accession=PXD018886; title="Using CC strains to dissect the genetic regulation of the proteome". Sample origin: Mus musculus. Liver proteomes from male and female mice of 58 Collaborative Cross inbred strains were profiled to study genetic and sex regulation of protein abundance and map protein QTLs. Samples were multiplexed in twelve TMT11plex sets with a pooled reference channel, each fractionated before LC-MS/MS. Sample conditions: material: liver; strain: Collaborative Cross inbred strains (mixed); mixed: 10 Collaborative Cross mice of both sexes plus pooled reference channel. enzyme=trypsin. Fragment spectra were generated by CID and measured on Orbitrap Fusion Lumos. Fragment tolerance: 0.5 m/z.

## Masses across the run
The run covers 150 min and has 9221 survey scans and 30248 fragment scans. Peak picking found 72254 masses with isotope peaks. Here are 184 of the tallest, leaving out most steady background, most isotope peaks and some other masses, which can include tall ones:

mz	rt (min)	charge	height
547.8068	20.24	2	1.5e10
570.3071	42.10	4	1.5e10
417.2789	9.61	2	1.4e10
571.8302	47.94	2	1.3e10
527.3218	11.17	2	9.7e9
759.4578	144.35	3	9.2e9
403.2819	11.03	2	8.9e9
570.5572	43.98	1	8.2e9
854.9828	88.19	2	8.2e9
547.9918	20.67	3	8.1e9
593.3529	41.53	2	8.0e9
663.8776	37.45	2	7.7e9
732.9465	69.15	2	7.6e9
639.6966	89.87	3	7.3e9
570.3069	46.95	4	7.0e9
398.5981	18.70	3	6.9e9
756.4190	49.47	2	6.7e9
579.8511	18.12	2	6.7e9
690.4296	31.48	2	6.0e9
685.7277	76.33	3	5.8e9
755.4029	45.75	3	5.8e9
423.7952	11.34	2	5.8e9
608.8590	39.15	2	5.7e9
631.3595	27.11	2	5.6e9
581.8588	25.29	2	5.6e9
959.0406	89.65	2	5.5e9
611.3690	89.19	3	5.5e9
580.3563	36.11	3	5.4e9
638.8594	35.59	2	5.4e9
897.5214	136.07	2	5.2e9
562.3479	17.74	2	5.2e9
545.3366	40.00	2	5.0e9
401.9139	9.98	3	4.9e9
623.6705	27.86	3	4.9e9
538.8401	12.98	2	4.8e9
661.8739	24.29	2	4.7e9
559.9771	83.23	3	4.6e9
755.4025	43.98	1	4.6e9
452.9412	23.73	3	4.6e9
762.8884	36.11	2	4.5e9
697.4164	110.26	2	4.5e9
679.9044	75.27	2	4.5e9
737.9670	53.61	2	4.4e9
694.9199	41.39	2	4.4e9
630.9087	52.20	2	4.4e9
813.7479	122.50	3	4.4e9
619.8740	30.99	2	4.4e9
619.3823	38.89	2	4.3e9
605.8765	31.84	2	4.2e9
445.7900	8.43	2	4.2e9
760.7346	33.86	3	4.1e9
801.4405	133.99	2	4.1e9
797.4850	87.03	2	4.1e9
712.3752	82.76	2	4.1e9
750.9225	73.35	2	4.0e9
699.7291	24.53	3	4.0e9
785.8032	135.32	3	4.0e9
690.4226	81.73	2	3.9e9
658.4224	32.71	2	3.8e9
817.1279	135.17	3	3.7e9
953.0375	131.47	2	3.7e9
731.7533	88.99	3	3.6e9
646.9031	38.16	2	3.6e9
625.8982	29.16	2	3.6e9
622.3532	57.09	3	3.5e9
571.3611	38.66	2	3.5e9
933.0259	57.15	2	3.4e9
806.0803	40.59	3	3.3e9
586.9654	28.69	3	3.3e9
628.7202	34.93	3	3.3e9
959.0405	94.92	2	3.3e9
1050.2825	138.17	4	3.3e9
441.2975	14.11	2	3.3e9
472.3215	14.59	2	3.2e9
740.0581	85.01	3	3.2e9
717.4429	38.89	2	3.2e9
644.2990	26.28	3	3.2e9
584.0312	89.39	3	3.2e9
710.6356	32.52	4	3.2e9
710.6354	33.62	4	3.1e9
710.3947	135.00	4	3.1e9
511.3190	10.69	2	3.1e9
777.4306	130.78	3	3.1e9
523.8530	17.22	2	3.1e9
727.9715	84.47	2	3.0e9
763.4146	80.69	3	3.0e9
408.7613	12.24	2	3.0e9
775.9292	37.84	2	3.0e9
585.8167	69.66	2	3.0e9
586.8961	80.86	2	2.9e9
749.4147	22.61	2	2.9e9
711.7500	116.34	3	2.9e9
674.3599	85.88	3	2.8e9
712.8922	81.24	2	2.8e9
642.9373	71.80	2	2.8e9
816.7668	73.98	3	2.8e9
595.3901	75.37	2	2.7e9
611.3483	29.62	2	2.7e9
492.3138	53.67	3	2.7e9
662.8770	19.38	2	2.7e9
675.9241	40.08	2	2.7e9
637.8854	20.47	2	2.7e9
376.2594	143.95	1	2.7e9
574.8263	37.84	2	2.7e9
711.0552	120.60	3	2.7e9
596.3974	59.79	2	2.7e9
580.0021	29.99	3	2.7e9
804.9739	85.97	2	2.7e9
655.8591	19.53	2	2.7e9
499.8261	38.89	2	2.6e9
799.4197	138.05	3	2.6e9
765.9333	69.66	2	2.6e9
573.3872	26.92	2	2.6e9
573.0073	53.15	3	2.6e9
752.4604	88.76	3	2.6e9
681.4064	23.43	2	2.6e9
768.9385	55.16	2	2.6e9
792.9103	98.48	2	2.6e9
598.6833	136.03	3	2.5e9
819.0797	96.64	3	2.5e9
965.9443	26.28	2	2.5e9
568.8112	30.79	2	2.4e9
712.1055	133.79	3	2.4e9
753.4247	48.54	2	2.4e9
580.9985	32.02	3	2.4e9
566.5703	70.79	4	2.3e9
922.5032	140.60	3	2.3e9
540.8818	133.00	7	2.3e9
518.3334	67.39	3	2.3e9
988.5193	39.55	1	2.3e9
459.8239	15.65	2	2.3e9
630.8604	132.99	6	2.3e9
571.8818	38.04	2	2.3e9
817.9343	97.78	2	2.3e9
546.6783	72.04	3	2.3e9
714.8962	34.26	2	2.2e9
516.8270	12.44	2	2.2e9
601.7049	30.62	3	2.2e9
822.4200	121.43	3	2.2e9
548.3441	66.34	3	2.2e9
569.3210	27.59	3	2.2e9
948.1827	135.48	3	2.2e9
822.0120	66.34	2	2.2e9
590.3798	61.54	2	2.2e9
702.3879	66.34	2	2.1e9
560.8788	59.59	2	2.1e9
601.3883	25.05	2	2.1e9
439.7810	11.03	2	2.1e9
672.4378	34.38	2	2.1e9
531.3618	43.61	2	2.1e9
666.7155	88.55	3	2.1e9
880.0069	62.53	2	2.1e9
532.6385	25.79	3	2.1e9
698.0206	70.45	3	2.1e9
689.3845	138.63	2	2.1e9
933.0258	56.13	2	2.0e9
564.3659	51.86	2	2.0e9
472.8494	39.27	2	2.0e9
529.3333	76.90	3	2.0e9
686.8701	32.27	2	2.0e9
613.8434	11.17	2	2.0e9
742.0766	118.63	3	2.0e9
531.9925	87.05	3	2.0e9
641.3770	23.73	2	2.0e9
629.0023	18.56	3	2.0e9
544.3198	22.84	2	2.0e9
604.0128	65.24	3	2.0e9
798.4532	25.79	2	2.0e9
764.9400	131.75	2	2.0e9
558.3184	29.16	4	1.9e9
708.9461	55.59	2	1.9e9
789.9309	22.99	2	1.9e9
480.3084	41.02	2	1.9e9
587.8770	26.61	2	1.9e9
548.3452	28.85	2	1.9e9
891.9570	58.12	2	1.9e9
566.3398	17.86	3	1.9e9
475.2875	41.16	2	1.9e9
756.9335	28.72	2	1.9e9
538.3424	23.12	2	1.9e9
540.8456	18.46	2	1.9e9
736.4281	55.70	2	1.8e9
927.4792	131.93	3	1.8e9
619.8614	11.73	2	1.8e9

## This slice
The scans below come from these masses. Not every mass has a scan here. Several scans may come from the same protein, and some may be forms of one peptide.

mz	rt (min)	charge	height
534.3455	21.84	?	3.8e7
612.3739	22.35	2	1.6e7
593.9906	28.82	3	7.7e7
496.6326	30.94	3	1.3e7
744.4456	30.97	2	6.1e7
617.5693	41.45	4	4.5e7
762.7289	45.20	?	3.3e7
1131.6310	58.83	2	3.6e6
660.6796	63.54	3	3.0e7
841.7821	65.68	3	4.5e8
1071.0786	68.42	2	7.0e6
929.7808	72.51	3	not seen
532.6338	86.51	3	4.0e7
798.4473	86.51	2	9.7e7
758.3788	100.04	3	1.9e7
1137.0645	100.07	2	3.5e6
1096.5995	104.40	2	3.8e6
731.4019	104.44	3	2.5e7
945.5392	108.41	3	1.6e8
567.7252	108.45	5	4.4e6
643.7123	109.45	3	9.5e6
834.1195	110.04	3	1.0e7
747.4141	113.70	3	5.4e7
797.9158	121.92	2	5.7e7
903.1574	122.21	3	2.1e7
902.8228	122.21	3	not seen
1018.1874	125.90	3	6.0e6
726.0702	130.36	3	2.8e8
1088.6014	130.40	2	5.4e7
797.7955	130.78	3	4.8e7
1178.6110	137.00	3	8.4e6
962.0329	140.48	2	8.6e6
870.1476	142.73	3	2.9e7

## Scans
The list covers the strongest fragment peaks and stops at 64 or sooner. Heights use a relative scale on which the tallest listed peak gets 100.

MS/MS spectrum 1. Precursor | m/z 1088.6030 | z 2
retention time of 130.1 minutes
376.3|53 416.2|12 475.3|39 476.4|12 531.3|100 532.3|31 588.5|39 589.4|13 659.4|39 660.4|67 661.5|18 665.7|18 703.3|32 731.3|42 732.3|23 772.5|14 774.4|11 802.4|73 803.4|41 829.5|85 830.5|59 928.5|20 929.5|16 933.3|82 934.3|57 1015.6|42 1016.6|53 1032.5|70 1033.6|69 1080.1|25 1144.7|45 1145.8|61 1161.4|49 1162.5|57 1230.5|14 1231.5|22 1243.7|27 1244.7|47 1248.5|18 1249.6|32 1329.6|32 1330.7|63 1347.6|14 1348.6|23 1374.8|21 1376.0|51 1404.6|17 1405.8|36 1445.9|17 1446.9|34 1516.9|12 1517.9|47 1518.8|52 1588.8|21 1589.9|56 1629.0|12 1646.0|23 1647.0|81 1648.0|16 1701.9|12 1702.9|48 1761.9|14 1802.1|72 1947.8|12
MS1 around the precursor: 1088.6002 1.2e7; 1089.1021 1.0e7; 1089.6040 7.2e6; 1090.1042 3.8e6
Peptide: (tmt)-GEDEAAMVESVGLALVK(tmt) [near certain, 99%]
Protein: Bifunctional UDP-N-acetylglucosamine 2-epimerase/N-acetylmannosamine kinase (Gne, Q91WG8)
Marked peaks: 376.3 = y1, 475.3 = y2, 588.5 = y3, 659.4 = y4, 772.5 = y5, 829.5 = y6, 928.5 = y7, 1015.6 = y8, 1144.7 = y9, 1243.7 = y10, 1374.8 = y11, 1445.9 = y12, 1516.9 = y13, 1646.0 = y14, 416.2 = b2, 531.3 = b3, 660.4 = b4, 731.3 = b5, 802.4 = b6, 933.3 = b7, 1032.5 = b8, 1161.4 = b9, 1248.5 = b10, 1347.6 = b11, 1404.6 = b12, 1517.9 = b13, 1588.8 = b14, 1701.9 = b15, 1629.0 = y14-NH3, 1230.5 = b10-H2O, 1329.6 = b11-H2O, 774.4 = a6, 476.4 = y2 M+1, 532.3 = b3 M+1, 589.4 = y3 M+1, 661.5 = b4 M+1, 732.3 = b5 M+1, 803.4 = b6 M+1, 830.5 = y6 M+1, 934.3 = b7 M+1, 1518.8 = b13 M+1

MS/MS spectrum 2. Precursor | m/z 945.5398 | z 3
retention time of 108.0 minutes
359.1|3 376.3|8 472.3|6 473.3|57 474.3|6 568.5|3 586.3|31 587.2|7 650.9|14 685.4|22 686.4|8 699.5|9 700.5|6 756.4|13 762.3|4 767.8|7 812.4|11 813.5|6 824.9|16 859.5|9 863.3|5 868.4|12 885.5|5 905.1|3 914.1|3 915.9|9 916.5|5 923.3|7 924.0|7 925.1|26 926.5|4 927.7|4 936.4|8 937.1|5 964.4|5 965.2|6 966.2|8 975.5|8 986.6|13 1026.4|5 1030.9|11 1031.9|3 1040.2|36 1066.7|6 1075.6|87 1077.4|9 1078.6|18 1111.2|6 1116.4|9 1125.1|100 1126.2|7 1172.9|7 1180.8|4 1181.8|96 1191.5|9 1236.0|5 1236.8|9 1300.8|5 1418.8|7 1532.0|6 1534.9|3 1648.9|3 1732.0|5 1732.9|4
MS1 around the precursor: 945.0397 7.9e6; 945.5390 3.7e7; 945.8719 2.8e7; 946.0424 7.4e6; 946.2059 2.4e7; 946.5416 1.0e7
Peptide: (tmt)-VK(tmt)PEC(cam)LDAYNSLTEAVLPK(tmt) [near certain, 99%]
Protein: Protein NipSnap homolog 1 (Nipsnap1, O55125)
Marked peaks: 376.3 = y1, 473.3 = y2, 586.3 = y3, 685.4 = y4, 756.4 = y5, 885.5 = y6, 986.6 = y7, 1026.4 = y16++, 1648.9 = b10, 824.9 = b10++, 925.1 = b12++, 975.5 = b13++, 1040.2 = b14++, 1125.1 = b16++, 1181.8 = b17++, 359.1 = y1-NH3, 859.5 = b11-H2O++, 915.9 = b12-H2O++, 1030.9 = b14-H2O++, 650.9 = y10++ or b7++, 868.4 = b11++ or y6-NH3, 1116.4 = b16-H2O++ or b16-NH3++, 474.3 = y2 M+1, 587.2 = y3 M+1

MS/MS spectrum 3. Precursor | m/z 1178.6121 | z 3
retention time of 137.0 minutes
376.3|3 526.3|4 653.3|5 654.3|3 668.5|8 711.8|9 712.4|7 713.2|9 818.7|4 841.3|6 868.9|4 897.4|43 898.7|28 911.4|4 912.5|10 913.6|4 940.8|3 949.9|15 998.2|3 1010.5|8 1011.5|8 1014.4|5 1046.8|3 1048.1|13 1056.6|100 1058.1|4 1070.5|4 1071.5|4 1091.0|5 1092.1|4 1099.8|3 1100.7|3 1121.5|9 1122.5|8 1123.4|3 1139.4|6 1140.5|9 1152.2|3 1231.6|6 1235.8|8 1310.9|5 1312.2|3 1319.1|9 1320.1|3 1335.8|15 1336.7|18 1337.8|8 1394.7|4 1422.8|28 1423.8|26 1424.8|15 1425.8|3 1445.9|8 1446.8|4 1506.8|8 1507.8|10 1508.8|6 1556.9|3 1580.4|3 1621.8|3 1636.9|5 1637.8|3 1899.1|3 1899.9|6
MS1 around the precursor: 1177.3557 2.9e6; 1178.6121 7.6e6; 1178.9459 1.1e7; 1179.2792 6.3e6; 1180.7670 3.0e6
Peptide: (tmt)-VAAELQ(deam)AGTC(cam)YINNYNVSPVELPFGGYK(tmt) [toss-up, 40%]; else (tmt)-VAAELQAGTC(cam)YIN(deam)NYNVSPVELPFGGYK(tmt) [long shot, 10%]
The site of the modification is ambiguous.
Protein: 4-trimethylaminobutyraldehyde dehydrogenase (Aldh9a1, Q9JLJ2), if the peptide is right
Marked peaks (top candidate): 376.3 = y1, 653.3 = y4, 897.4 = y6, 1010.5 = y7, 1335.8 = y10, 668.5 = y10++, 1422.8 = y11, 711.8 = y11++, 1070.5 = y17++, 1152.2 = y18++, 713.2 = b5, 1071.5 = b9, 1231.6 = b10, 1394.7 = b11, 1507.8 = b12, 1621.8 = b13, 949.9 = b15++, 1056.6 = b17++, 1319.1 = b22++, 1121.5 = y8-H2O, 1091.0 = b18-H2O++, 1122.5 = y8-H2O M+1, 1423.8 = y11 M+1, 1508.8 = b12 M+1

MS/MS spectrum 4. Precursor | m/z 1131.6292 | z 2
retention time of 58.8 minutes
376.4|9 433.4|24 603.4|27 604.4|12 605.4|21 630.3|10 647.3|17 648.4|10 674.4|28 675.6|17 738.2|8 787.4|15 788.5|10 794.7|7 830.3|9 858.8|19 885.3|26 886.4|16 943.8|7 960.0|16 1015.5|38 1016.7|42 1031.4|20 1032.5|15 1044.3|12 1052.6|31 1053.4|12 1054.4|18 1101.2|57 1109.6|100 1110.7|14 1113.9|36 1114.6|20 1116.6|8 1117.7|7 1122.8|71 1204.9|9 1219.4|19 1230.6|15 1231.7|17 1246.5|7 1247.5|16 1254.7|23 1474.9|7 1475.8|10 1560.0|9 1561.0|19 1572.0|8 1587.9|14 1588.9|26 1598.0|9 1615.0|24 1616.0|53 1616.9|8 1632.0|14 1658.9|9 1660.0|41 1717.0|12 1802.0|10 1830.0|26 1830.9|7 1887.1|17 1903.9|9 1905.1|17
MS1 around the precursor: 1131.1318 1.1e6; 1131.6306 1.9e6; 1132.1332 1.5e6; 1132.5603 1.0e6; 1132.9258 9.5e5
Peptide: (tmt)-NFRPGTENTPMIAGLGK(tmt) as its M+1 isotope [likely, 80%]; else (tmt)-NFRPGTEN(deam)TPMIAGLGK(tmt) [long shot, 15%]
A deamidated peptide is hard to tell from a heavier isotope of the unmodified one.
Protein: Selenocysteine lyase (Scly, Q9JLI6)
Marked peaks (top candidate): 376.4 = y1, 433.4 = y2, 603.4 = y4, 674.4 = y5, 787.4 = y6, 1015.5 = y8, 1116.6 = y9, 1230.6 = y10, 1615.0 = y14, 647.3 = b3, 1031.4 = b7, 1246.5 = b9, 1474.9 = b11, 1587.9 = b12, 794.7 = b12++, 1658.9 = b13, 943.8 = b16++, 630.3 = b3-NH3, 885.3 = b6-NH3, 604.4 = y4 M+1, 788.5 = y6 M+1, 886.4 = b6-NH3 M+1, 1032.5 = b7 M+1

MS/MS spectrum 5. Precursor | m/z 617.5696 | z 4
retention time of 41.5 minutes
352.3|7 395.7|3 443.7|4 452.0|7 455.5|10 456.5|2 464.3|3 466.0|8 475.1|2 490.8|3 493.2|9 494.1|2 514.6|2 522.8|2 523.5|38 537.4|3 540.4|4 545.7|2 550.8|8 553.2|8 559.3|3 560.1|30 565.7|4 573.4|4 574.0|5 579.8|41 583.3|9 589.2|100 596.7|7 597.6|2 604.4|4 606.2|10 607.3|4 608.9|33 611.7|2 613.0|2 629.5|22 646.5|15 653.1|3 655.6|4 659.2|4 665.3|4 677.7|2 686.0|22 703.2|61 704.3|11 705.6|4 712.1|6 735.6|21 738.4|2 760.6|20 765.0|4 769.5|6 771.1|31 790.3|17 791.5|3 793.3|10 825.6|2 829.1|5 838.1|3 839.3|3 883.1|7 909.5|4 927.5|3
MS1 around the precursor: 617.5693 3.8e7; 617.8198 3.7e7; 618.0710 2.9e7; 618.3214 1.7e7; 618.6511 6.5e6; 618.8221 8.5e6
Peptide: (tmt)-FC(cam)QQHDIVIVAHSPLGTC(cam)R [near certain, 99%]
Protein: Aldo-keto reductase family 1 member D1 (Akr1d1, Q8VCX1)
Marked peaks: 493.2 = y4, 606.2 = y5, 703.2 = y6, 790.3 = y7, 769.5 = y14++, 665.3 = b3, 793.3 = b4, 466.0 = b5++, 523.5 = b6++, 579.8 = b7++, 629.5 = b8++, 686.0 = b9++, 735.6 = b10++, 771.1 = b11++, 839.3 = b12++, 560.1 = b12+++, 646.5 = y12-H2O++, 760.6 = y14-H2O++, 589.2 = b13+++ or y5-NH3, 494.1 = y4 M+1, 607.3 = y5 M+1, 704.3 = y6 M+1, 791.5 = y7 M+1

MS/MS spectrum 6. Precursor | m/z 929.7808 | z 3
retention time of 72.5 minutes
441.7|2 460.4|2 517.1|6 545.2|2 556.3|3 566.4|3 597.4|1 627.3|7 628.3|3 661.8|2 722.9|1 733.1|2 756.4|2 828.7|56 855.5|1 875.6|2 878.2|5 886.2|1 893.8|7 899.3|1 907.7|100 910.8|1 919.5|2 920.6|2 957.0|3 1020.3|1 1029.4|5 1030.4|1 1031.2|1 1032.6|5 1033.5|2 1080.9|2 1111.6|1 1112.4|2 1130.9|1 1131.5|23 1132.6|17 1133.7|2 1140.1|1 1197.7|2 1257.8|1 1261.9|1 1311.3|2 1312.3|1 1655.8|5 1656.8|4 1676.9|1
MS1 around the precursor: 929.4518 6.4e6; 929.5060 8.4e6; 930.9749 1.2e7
Peptide: (tmt)-YPDQWIVPGGGM(ox)EPEEEPGGAAVR as its M+1 isotope [very likely, 85%]
Protein: Diphosphoinositol polyphosphate phosphohydrolase 2 (Nudt4, Q8R2U6)
Marked peaks: 627.3 = y7, 756.4 = y8, 556.3 = y11++, 1655.8 = y17, 828.7 = y17++, 919.5 = b5, 460.4 = b5++, 1032.6 = b6, 1131.5 = b7, 566.4 = b7++, 628.3 = y7 M+1, 1033.5 = b6 M+1, 1132.6 = b7 M+1, 1656.8 = y17 M+1

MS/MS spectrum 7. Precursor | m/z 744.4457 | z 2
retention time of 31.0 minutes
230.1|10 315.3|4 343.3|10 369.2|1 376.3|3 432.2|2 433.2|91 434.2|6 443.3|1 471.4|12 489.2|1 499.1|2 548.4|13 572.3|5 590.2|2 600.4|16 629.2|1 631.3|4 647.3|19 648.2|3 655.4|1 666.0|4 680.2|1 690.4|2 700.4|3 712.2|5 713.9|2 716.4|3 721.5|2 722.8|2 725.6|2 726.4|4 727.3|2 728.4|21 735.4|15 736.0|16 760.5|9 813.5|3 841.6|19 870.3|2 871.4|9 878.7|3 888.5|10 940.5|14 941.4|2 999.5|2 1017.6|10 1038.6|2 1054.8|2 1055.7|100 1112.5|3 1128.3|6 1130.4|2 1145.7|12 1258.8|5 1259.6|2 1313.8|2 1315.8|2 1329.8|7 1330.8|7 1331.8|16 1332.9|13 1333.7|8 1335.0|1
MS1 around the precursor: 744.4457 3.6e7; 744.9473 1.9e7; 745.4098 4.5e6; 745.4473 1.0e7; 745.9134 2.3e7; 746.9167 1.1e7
Peptide: (tmt)-LQEQIVDGK(tmt) [near certain, 99%]
Protein: Keratin, type I cytoskeletal 23 (Krt23, Q99PS0) (or a close relative), a common contaminant
Marked peaks: 376.3 = y1, 433.2 = y2, 548.4 = y3, 647.3 = y4, 760.5 = y5, 888.5 = y6, 1017.6 = y7, 1145.7 = y8, 343.3 = b1, 471.4 = b2, 600.4 = b3, 728.4 = b4, 841.6 = b5, 940.5 = b6, 1055.7 = b7, 1112.5 = b8, 871.4 = y6-NH3, 1038.6 = b7-NH3, 315.3 = a1, 443.3 = a2, 572.3 = a3, 700.4 = a4, 813.5 = a5, 735.4 = parent-H2O++, 434.2 = y2 M+1, 648.2 = y4 M+1, 941.4 = b6 M+1

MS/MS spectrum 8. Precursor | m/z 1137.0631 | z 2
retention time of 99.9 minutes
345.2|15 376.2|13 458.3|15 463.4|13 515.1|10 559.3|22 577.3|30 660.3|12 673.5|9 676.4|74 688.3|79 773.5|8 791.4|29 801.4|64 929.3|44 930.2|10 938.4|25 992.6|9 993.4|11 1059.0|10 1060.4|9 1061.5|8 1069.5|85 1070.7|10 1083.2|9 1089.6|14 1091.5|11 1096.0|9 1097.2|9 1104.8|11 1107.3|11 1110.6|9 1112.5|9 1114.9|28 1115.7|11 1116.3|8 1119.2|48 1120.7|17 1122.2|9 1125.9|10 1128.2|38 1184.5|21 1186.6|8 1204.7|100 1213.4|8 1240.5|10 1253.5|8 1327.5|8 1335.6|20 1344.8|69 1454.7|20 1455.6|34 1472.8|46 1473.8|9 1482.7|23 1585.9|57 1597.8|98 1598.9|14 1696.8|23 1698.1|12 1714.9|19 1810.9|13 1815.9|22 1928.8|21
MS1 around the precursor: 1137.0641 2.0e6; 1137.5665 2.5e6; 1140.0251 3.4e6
Peptide: (tmt)-DLTEIQC(cam)DMFDVNSK(tmt) [near certain, 99%]
Protein: Microtubule-actin cross-linking factor 1, isoforms 1/2/3/4 (Macf1, Q9QXZ0)
Marked peaks: 376.2 = y1, 463.4 = y2, 577.3 = y3, 676.4 = y4, 791.4 = y5, 938.4 = y6, 1069.5 = y7, 1184.5 = y8, 1344.8 = y9, 1472.8 = y10, 1585.9 = y11, 1714.9 = y12, 1815.9 = y13, 1928.8 = y14, 345.2 = b1, 458.3 = b2, 559.3 = b3, 688.3 = b4, 801.4 = b5, 929.3 = b6, 1089.6 = b7, 1204.7 = b8, 1335.6 = b9, 1482.7 = b10, 1597.8 = b11, 1696.8 = b12, 1810.9 = b13, 1327.5 = y9-NH3, 1455.6 = y10-NH3, 1186.6 = b8-H2O, 660.3 = a4, 773.5 = a5 or y5-H2O, 1454.7 = y10-H2O or a10, 1128.2 = parent-H2O++, 930.2 = b6 M+1, 1070.7 = y7 M+1, 1473.8 = y10 M+1, 1598.9 = b11 M+1

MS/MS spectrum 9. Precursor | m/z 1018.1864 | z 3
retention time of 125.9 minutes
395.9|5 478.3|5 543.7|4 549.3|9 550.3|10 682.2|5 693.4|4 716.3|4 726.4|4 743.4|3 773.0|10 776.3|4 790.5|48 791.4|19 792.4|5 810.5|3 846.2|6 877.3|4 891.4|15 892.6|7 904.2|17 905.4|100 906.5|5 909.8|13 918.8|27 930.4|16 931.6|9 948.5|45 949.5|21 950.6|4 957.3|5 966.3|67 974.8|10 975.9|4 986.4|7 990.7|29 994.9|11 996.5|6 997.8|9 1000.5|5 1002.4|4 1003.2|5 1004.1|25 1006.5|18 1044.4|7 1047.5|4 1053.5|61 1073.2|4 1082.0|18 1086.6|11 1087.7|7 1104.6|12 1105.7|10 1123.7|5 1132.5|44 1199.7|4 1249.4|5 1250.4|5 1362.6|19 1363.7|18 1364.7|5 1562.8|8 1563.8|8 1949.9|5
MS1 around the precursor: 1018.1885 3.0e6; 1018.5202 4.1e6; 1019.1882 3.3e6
Peptide: (tmt)-LYSM(ox)GC(cam)YEISLGDTIGVGTPGLM(ox)K(tmt) [very likely, 90%]
Protein: Hydroxymethylglutaryl-CoA lyase, mitochondrial (Hmgcl, P38060)
Marked peaks: 693.4 = y4, 790.5 = y5, 395.9 = y5++, 891.4 = y6, 948.5 = y7, 1047.5 = y8, 1104.6 = y9, 846.2 = y15++, 957.3 = b6, 1249.4 = b8, 1362.6 = b9, 1562.8 = b11, 810.5 = b12++, 918.8 = b14++, 974.8 = b15++, 1053.5 = b17++, 1082.0 = b18++, 1132.5 = b19++, 930.4 = y7-H2O, 1086.6 = y9-H2O, 1199.7 = y10-H2O, 478.3 = a2, 994.9 = b16-H2O++ or b16-NH3++, 791.4 = y5 M+1, 892.6 = y6 M+1, 931.6 = y7-H2O M+1, 949.5 = y7 M+1, 1087.7 = y9-H2O M+1, 1105.7 = y9 M+1, 1250.4 = b8 M+1, 1363.7 = b9 M+1, 1563.8 = b11 M+1

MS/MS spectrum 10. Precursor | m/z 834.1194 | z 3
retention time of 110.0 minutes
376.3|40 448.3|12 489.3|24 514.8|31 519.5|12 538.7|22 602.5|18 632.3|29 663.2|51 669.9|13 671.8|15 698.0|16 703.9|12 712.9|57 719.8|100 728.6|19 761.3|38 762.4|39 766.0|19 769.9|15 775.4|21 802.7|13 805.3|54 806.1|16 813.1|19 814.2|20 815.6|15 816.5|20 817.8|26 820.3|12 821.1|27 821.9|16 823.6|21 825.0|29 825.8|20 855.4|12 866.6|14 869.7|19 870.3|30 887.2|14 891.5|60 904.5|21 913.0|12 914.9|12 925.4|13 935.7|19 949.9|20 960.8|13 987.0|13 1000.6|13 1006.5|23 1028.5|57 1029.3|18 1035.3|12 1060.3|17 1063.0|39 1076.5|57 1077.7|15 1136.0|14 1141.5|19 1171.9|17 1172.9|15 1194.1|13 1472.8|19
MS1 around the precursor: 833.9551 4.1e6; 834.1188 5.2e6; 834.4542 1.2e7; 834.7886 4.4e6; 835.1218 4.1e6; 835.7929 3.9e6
Peptide: (tmt)-AFAIESNNPWLHEC(cam)LIK(tmt) [near certain, 99%]
Protein: N-alpha-acetyltransferase 16, NatA auxiliary subunit (Naa16, Q9DBB4)
Marked peaks: 376.3 = y1, 489.3 = y2, 602.5 = y3, 762.4 = y4, 891.5 = y5, 1028.5 = y6, 514.8 = y6++, 1141.5 = y7, 712.9 = y9++, 769.9 = y10++, 448.3 = b2, 632.3 = b4, 761.3 = b5, 1076.5 = b8, 538.7 = b8++, 1472.8 = b11, 805.3 = b12++, 949.9 = b14++, 1006.5 = b15++, 1063.0 = b16++, 703.9 = y9-H2O++, 870.3 = y12++ or b13++, 1029.3 = y6 M+1, 1077.7 = b8 M+1

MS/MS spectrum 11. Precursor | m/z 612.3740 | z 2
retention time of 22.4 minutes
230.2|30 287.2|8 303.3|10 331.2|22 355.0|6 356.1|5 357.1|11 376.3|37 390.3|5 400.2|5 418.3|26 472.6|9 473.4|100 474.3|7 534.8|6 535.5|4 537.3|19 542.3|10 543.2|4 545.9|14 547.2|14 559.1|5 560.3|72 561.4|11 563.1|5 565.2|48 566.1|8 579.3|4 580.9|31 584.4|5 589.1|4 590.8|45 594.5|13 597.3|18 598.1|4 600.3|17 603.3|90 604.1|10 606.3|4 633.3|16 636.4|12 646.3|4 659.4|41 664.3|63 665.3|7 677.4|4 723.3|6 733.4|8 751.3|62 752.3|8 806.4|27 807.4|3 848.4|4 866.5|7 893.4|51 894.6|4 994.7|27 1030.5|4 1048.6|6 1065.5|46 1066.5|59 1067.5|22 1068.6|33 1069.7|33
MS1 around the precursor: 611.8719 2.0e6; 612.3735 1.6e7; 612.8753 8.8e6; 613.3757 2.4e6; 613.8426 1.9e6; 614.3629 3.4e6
Peptide: (tmt)-TSFVSPK(tmt) [near certain, 99%]
Protein: Hydroxymethylglutaryl-CoA lyase, mitochondrial (Hmgcl, P38060)
Marked peaks: 376.3 = y1, 473.4 = y2, 560.3 = y3, 659.4 = y4, 806.4 = y5, 893.4 = y6, 331.2 = b1, 418.3 = b2, 565.2 = b3, 664.3 = b4, 751.3 = b5, 848.4 = b6, 542.3 = y3-H2O, 400.2 = b2-H2O, 547.2 = b3-H2O, 646.3 = b4-H2O, 733.4 = b5-H2O, 303.3 = a1, 390.3 = a2, 537.3 = a3, 636.4 = a4, 603.3 = parent-H2O++, 474.3 = y2 M+1, 543.2 = y3-H2O M+1, 561.4 = y3 M+1, 566.1 = b3 M+1, 665.3 = b4 M+1, 752.3 = b5 M+1, 807.4 = y5 M+1, 894.6 = y6 M+1

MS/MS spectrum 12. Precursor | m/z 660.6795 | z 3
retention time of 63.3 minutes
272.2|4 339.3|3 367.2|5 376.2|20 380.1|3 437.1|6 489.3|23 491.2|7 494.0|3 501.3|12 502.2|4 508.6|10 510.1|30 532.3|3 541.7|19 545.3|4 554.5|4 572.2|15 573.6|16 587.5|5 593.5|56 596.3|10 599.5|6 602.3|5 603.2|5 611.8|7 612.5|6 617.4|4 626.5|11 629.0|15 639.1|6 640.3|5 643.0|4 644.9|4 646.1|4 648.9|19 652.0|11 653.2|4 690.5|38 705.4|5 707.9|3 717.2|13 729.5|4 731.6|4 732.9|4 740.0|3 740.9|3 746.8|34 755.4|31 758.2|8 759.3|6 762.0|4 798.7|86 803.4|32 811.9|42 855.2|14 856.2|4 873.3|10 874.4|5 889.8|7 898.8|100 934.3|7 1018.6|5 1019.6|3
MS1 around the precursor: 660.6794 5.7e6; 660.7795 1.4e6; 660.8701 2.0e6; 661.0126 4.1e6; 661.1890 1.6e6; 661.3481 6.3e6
Peptide: no confident match

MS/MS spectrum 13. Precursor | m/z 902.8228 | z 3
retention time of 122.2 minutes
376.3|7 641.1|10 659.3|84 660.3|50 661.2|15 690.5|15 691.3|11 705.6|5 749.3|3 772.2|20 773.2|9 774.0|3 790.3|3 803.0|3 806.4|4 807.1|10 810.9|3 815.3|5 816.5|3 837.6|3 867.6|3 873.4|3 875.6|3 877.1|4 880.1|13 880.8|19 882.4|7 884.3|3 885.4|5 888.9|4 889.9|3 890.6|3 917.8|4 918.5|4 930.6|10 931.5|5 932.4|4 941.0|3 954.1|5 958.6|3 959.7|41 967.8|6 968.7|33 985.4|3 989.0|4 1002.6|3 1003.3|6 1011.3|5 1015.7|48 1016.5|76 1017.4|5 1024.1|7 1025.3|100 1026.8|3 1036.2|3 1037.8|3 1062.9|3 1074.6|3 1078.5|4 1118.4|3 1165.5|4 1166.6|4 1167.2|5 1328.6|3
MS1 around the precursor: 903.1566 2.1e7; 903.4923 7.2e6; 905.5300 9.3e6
Peptide: (tmt)-HGVLLTEDGEVYSFGTLPWK(tmt) [near certain, 99%]
Protein: Alsin (Als2, Q920R0)
Marked peaks: 376.3 = y1, 659.3 = y3, 873.4 = y5, 930.6 = y6, 807.1 = y12++, 1036.2 = y16++, 641.1 = b10++, 690.5 = b11++, 880.1 = b14-H2O++, 1015.7 = b17-H2O++, 772.2 = b12++ or y4, 931.5 = y6 M+1

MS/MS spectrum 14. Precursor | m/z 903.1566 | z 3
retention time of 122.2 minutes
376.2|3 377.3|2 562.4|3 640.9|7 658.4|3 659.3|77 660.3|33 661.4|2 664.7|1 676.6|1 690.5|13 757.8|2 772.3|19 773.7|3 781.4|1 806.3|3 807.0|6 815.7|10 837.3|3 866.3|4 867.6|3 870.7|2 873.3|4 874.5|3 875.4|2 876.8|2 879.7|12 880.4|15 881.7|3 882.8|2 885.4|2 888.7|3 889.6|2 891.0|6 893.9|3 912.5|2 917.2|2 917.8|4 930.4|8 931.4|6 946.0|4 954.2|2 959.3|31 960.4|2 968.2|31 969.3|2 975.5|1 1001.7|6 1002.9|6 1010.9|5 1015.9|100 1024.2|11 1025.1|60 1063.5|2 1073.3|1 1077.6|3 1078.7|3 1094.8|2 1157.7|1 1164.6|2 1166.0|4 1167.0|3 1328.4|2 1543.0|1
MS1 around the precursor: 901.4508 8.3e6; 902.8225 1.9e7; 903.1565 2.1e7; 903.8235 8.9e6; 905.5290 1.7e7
Peptide: (tmt)-HGVLLTEDGEVYSFGTLPWK(tmt) as its M+1 isotope [near certain, 99%]
Protein: Alsin (Als2, Q920R0)
Marked peaks: 376.2 = y1, 562.4 = y2, 659.3 = y3, 772.3 = y4, 873.3 = y5, 930.4 = y6, 1077.6 = y7, 1164.6 = y8, 640.9 = b10++, 690.5 = b11++, 815.7 = b13++, 888.7 = b14++, 968.2 = b16++, 1024.2 = b17++, 1166.0 = b19++, 912.5 = y6-H2O, 879.7 = b14-H2O++, 1015.9 = b17-H2O++ or b17-NH3++, 660.3 = y3 M+1, 931.4 = y6 M+1, 1078.7 = y7 M+1

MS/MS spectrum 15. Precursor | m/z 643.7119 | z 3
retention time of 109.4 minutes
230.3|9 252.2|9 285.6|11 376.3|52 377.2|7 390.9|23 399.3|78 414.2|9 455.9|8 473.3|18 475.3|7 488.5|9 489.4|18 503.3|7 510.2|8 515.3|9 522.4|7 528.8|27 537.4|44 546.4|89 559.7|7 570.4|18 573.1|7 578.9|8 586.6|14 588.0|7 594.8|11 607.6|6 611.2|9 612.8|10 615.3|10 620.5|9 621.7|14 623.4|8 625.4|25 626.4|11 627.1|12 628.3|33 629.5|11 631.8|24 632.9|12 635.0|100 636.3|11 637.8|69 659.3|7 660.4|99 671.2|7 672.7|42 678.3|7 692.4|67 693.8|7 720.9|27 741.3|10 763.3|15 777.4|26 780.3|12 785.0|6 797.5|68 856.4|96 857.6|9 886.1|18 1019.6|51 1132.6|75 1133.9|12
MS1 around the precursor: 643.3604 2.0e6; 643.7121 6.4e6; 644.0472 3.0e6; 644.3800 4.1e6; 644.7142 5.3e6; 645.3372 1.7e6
Peptide: (tmt)-DVAILDYIHNGLK(tmt) [near certain, 99%]
Protein: Ubiquitin carboxyl-terminal hydrolase 38 (Usp38, Q8BW70)
Marked peaks: 376.3 = y1, 489.4 = y2, 546.4 = y3, 660.4 = y4, 797.5 = y5, 399.3 = y5++, 455.9 = y6++, 537.4 = y7++, 594.8 = y8++, 515.3 = b3, 628.3 = b4, 856.4 = b6, 1019.6 = b7, 510.2 = b7++, 1132.6 = b8, 692.4 = b10++, 720.9 = b11++, 777.4 = b12++, 637.8 = parent-H2O+++, 377.2 = y1 M+1

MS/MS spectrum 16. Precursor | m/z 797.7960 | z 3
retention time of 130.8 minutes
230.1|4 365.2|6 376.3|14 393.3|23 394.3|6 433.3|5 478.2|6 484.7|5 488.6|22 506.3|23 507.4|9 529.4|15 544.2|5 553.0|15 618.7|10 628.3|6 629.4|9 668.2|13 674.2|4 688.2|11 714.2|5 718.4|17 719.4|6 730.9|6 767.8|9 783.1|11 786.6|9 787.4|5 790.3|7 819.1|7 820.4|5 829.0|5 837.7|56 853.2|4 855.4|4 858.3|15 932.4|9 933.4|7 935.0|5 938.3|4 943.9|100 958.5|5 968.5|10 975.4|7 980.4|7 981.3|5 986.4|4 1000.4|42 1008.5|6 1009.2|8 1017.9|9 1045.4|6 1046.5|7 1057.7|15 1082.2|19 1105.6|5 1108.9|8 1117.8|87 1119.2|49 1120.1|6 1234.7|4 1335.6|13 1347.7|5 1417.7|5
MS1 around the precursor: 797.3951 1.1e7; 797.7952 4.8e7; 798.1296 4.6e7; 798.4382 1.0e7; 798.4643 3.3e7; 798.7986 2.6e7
Peptide: (tmt)-YLPDTLLLEEC(cam)GLLRK(tmt) [near certain, 99%]
Protein: Catechol O-methyltransferase (Comt, O88587)
Marked peaks: 376.3 = y1, 488.6 = y6++, 674.2 = y9++, 837.7 = y12++, 943.9 = y14++, 629.4 = y14+++, 1000.4 = y15++, 393.3 = b1, 506.3 = b2, 718.4 = b4, 932.4 = b6, 1008.5 = b15++, 628.3 = y3-NH3, 958.5 = y6-NH3, 365.2 = a1, 394.3 = b1 M+1, 507.4 = b2 M+1, 719.4 = b4 M+1

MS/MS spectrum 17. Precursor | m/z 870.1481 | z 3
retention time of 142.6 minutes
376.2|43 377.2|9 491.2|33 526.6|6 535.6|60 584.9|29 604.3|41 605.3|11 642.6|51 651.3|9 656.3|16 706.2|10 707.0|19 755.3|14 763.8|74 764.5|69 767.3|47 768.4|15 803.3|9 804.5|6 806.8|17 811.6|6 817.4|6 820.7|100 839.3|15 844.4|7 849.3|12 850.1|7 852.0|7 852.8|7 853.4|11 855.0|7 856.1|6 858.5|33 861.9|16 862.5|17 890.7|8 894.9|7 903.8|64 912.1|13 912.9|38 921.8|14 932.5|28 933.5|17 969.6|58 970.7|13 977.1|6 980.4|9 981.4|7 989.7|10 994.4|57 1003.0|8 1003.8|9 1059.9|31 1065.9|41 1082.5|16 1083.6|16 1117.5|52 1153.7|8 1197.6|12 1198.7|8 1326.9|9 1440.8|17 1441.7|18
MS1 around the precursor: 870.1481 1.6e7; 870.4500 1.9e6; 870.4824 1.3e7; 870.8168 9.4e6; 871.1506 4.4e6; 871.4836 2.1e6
Peptide: (tmt)-LTLVFEHVDQDLTTYLDK(tmt) [near certain, 99%]
Protein: Cyclin-dependent kinase 6 (Cdk6, Q64261)
Marked peaks: 376.2 = y1, 491.2 = y2, 604.3 = y3, 767.3 = y4, 969.6 = y6, 1082.5 = y7, 1197.6 = y8, 1440.8 = y10, 839.3 = y12++, 903.8 = y13++, 977.1 = y14++, 656.3 = b4, 803.3 = b5, 932.5 = b6, 535.6 = b7++, 584.9 = b8++, 642.6 = b9++, 706.2 = b10++, 763.8 = b11++, 820.7 = b12++, 921.8 = b14++, 1003.0 = b15++, 1059.9 = b16++, 1117.5 = b17++, 811.6 = b12-H2O++, 861.9 = b13-H2O++, 377.2 = y1 M+1, 605.3 = y3 M+1, 768.4 = y4 M+1, 933.5 = b6 M+1, 970.7 = y6 M+1, 1198.7 = y8 M+1, 1441.7 = y10 M+1

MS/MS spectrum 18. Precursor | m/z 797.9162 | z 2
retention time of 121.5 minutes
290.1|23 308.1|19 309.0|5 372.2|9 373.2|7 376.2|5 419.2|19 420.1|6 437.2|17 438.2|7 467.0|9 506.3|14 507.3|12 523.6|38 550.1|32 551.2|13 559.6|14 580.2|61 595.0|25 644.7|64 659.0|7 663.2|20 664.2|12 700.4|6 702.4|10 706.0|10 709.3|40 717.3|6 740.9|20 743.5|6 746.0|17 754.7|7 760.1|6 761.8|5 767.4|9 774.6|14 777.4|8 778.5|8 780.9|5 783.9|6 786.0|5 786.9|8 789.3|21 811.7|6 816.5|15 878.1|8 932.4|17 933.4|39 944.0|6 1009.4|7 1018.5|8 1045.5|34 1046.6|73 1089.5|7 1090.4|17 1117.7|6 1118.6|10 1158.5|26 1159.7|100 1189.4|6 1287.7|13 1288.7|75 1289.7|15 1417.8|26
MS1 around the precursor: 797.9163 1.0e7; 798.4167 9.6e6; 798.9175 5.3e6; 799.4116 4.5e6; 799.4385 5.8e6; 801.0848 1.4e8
Peptide: (tmt)-YLPDTLLLEEC(cam) [near certain, 99%]
Protein: Catechol O-methyltransferase (Comt, O88587)
Marked peaks: 308.1 = y2, 437.2 = y3, 550.1 = y4, 663.2 = y5, 1089.5 = y9, 506.3 = b2, 932.4 = b6, 1045.5 = b7, 1158.5 = b8, 1287.7 = b9, 290.1 = y2-H2O, 419.2 = y3-H2O, 700.4 = b4-H2O, 420.1 = y3-H2O M+1, 438.2 = y3 M+1, 551.2 = y4 M+1

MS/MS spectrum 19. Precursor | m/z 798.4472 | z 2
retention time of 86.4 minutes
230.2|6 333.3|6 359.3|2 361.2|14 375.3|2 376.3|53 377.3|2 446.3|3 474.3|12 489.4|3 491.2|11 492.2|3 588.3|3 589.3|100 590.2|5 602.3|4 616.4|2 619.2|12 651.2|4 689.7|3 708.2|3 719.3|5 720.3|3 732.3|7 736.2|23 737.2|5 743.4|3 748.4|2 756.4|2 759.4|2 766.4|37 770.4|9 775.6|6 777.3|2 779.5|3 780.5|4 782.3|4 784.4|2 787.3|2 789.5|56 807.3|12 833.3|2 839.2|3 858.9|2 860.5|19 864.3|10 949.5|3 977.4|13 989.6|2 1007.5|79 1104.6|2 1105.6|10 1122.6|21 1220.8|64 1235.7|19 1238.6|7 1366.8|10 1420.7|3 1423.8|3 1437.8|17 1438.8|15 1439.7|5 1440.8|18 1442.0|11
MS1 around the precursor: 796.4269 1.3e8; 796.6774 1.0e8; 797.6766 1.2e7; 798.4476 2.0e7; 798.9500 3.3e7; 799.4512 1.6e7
Peptide: (tmt)-MLDFAGLQDK(tmt) [near certain, 99%]
Protein: Catechol O-methyltransferase (Comt, O88587)
Marked peaks: 376.3 = y1, 491.2 = y2, 619.2 = y3, 732.3 = y4, 860.5 = y6, 1007.5 = y7, 1122.6 = y8, 1235.7 = y9, 361.2 = b1, 474.3 = b2, 589.3 = b3, 736.2 = b4, 807.3 = b5, 864.3 = b6, 977.4 = b7, 1105.6 = b8, 1220.8 = b9, 359.3 = y1-NH3, 602.3 = y3-NH3, 989.6 = y7-H2O, 1104.6 = y8-H2O, 333.3 = a1, 446.3 = a2, 708.2 = a4, 949.5 = a7, 377.3 = y1 M+1, 492.2 = y2 M+1, 590.2 = b3 M+1, 737.2 = b4 M+1

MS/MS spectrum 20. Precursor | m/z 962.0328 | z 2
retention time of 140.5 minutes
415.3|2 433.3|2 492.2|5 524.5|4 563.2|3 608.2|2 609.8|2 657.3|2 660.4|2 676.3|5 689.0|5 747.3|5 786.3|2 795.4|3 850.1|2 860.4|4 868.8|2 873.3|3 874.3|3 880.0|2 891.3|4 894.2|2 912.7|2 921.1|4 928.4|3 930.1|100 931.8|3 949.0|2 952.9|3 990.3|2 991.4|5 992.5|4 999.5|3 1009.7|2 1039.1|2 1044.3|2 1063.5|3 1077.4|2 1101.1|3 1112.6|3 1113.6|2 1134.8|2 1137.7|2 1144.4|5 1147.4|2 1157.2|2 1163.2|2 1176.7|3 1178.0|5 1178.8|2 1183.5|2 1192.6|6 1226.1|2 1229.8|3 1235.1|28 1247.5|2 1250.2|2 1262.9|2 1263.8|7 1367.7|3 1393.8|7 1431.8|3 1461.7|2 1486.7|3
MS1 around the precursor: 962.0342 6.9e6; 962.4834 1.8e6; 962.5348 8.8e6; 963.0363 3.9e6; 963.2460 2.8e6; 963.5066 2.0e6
Peptide: (tmt)-FDALALATSAALM(ox)NIR [very likely, 90%]
Protein: Bifunctional UDP-N-acetylglucosamine 2-epimerase/N-acetylmannosamine kinase (Gne, Q91WG8)
Marked peaks: 1063.5 = y10, 1176.7 = y11, 1431.8 = y14, 492.2 = b2, 563.2 = b3, 676.3 = b4, 747.3 = b5, 860.4 = b6, 786.3 = y7-H2O

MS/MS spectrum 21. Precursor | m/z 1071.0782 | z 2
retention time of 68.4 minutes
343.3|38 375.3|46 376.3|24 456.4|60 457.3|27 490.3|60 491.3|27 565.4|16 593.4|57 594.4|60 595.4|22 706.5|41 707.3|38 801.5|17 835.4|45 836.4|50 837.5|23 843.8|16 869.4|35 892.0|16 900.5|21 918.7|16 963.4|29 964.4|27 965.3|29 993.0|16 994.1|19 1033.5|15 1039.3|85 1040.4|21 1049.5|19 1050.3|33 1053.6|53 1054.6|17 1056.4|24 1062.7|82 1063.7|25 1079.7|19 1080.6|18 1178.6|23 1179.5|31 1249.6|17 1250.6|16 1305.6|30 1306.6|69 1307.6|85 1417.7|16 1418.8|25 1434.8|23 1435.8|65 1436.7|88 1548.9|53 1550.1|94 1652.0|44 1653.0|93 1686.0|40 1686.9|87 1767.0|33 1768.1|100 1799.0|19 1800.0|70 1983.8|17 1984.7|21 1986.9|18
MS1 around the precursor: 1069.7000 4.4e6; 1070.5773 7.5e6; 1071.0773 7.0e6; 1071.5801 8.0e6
Peptide: (tmt)-ILHIEGGEVSGTIDDSIR as its M+1 isotope [near certain, 99%]
Protein: Bifunctional UDP-N-acetylglucosamine 2-epimerase/N-acetylmannosamine kinase (Gne, Q91WG8)
Marked peaks: 375.3 = y3, 490.3 = y4, 963.4 = y9, 1062.7 = y10, 1305.6 = y13, 1434.8 = y14, 343.3 = b1, 456.4 = b2, 593.4 = b3, 706.5 = b4, 835.4 = b5, 801.5 = y7-H2O, 1417.7 = y14-NH3, 565.4 = a3, 491.3 = y4 M+1, 1063.7 = y10 M+1

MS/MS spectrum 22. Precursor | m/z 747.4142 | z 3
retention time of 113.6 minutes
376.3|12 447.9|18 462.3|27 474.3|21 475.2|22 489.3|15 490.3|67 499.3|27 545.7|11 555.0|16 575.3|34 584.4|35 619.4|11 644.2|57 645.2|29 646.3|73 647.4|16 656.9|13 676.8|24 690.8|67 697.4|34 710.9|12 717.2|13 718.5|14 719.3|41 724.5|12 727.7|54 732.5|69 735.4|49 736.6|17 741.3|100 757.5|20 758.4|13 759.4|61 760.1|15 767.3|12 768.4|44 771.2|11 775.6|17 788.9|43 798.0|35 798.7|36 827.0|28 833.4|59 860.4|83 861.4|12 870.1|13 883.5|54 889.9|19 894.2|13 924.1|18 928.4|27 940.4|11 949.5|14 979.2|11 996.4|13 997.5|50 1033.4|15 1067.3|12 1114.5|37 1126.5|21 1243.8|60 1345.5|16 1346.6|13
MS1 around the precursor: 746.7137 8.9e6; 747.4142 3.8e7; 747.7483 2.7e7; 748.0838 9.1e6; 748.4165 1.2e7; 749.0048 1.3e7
Peptide: (tmt)-ILQLAC(cam)GEEHTLALSLSR [near certain, 99%]
Protein: Alsin (Als2, Q920R0)
Marked peaks: 462.3 = y4, 575.3 = y5, 646.3 = y6, 759.4 = y7, 860.4 = y8, 997.5 = y9, 499.3 = y9++, 1126.5 = y10, 656.9 = y12++, 949.5 = y17++, 584.4 = b3, 697.4 = b4, 768.4 = b5, 928.4 = b6, 1114.5 = b8, 690.8 = b10++, 798.0 = b12++, 833.4 = b13++, 889.9 = b14++, 1033.4 = b17++, 619.4 = y11-H2O++, 940.4 = y17-H2O++, 732.5 = b11-H2O++, 788.9 = b12-H2O++, 647.4 = y6 M+1, 861.4 = y8 M+1

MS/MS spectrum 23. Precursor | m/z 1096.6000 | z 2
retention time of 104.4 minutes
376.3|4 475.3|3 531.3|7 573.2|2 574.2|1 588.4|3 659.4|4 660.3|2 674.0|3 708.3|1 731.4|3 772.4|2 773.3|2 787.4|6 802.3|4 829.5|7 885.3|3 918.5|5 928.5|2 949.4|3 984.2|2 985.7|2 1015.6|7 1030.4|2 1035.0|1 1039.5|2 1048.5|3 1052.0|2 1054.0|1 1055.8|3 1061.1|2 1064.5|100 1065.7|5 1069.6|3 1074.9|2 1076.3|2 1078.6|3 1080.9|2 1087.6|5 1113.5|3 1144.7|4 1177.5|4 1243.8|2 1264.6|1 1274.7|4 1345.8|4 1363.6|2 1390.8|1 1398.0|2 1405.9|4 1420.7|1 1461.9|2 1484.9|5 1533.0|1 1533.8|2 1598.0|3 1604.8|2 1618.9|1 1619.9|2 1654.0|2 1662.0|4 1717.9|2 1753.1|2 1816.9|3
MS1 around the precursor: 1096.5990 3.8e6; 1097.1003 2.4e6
Compared with scan 1, this peptide measures about 15.99 Da heavier. The peaks in common include scan 1's y2, y3, y4, y6, y7, y8, y9 and y10. Shifted by that mass: scan 1's b7 to 949.4, b8 to 1048.5, b9 to 1177.5, b11 to 1363.6, b15 to 1717.9.
Peptide: (tmt)-GEDEAAM(ox)VESVGLALVK(tmt) [near certain, 99%]
Protein: Bifunctional UDP-N-acetylglucosamine 2-epimerase/N-acetylmannosamine kinase (Gne, Q91WG8)
Marked peaks: 376.3 = y1, 475.3 = y2, 588.4 = y3, 659.4 = y4, 829.5 = y6, 928.5 = y7, 1015.6 = y8, 1144.7 = y9, 1243.8 = y10, 1662.0 = y14, 531.3 = b3, 660.3 = b4, 802.3 = b6, 949.4 = b7, 1048.5 = b8, 1177.5 = b9, 1363.6 = b11, 1717.9 = b15, 1816.9 = b16, 1087.6 = parent-H2O++

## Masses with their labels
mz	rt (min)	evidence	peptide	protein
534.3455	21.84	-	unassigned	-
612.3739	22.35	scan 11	(tmt)-TSFVSPK(tmt)	Hmgcl
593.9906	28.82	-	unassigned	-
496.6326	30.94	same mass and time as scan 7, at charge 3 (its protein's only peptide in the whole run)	(tmt)-LQEQIVDGK(tmt)	Krt23 (or a close relative), a contaminant (rests on one peptide)
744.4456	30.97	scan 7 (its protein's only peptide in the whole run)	(tmt)-LQEQIVDGK(tmt)	Krt23 (or a close relative), a contaminant (rests on one peptide)
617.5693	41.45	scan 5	(tmt)-FC(cam)QQHDIVIVAHSPLGTC(cam)R	Akr1d1
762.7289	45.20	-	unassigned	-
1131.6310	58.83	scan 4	(tmt)-NFRPGTENTPMIAGLGK(tmt) as its M+1 isotope (uncertain)	Scly
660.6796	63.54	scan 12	unassigned	-
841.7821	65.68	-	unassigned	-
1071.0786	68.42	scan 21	(tmt)-ILHIEGGEVSGTIDDSIR as its M+1 isotope	Gne
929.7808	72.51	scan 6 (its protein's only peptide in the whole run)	(tmt)-YPDQWIVPGGGM(ox)EPEEEPGGAAVR as its M+1 isotope	Nudt4 (rests on one peptide)
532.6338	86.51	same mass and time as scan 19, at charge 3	(tmt)-MLDFAGLQDK(tmt)	Comt
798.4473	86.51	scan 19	(tmt)-MLDFAGLQDK(tmt)	Comt
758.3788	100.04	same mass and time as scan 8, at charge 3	(tmt)-DLTEIQC(cam)DMFDVNSK(tmt)	Macf1
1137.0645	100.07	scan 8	(tmt)-DLTEIQC(cam)DMFDVNSK(tmt)	Macf1
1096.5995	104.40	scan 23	(tmt)-GEDEAAM(ox)VESVGLALVK(tmt)	Gne
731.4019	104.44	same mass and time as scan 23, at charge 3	(tmt)-GEDEAAM(ox)VESVGLALVK(tmt)	Gne
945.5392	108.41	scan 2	(tmt)-VK(tmt)PEC(cam)LDAYNSLTEAVLPK(tmt)	Nipsnap1
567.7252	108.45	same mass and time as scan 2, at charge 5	(tmt)-VK(tmt)PEC(cam)LDAYNSLTEAVLPK(tmt)	Nipsnap1
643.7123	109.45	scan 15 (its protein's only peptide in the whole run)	(tmt)-DVAILDYIHNGLK(tmt)	Usp38 (rests on one peptide)
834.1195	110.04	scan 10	(tmt)-AFAIESNNPWLHEC(cam)LIK(tmt)	Naa16
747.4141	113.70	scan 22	(tmt)-ILQLAC(cam)GEEHTLALSLSR	Als2
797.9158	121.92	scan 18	(tmt)-YLPDTLLLEEC(cam)	Comt
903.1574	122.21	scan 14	(tmt)-HGVLLTEDGEVYSFGTLPWK(tmt) as its M+1 isotope	Als2
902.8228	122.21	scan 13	(tmt)-HGVLLTEDGEVYSFGTLPWK(tmt)	Als2
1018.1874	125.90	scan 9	(tmt)-LYSM(ox)GC(cam)YEISLGDTIGVGTPGLM(ox)K(tmt)	Hmgcl
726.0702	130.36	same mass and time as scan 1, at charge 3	(tmt)-GEDEAAMVESVGLALVK(tmt)	Gne
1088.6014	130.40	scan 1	(tmt)-GEDEAAMVESVGLALVK(tmt)	Gne
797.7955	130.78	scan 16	(tmt)-YLPDTLLLEEC(cam)GLLRK(tmt)	Comt
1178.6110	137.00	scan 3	(tmt)-VAAELQ(deam)AGTC(cam)YINNYNVSPVELPFGGYK(tmt) (only a guess)	Aldh9a1, if the peptide is right
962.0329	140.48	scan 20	(tmt)-FDALALATSAALM(ox)NIR	Gne
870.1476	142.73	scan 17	(tmt)-LTLVFEHVDQDLTTYLDK(tmt)	Cdk6

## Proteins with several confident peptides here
- Scans 1, 20, 21 and 23: 3 peptides of Bifunctional UDP-N-acetylglucosamine 2-epimerase/N-acetylmannosamine kinase (Gne, Q91WG8). These scans cover residues 78-94 and 114-147 of its 722 residues.
- Scans 9 and 11: 2 peptides of Hydroxymethylglutaryl-CoA lyase, mitochondrial (Hmgcl, P38060). These scans cover residues 74-80 and 192-215 of its 325 residues.
- Scans 13, 14 and 22: 2 peptides of Alsin (Als2, Q920R0). These scans cover residues 52-71 and 152-169 of its 1651 residues.
- Scans 16, 18 and 19: 3 peptides of Catechol O-methyltransferase (Comt, O88587). These scans cover residues 145-154 and 190-205 of its 265 residues.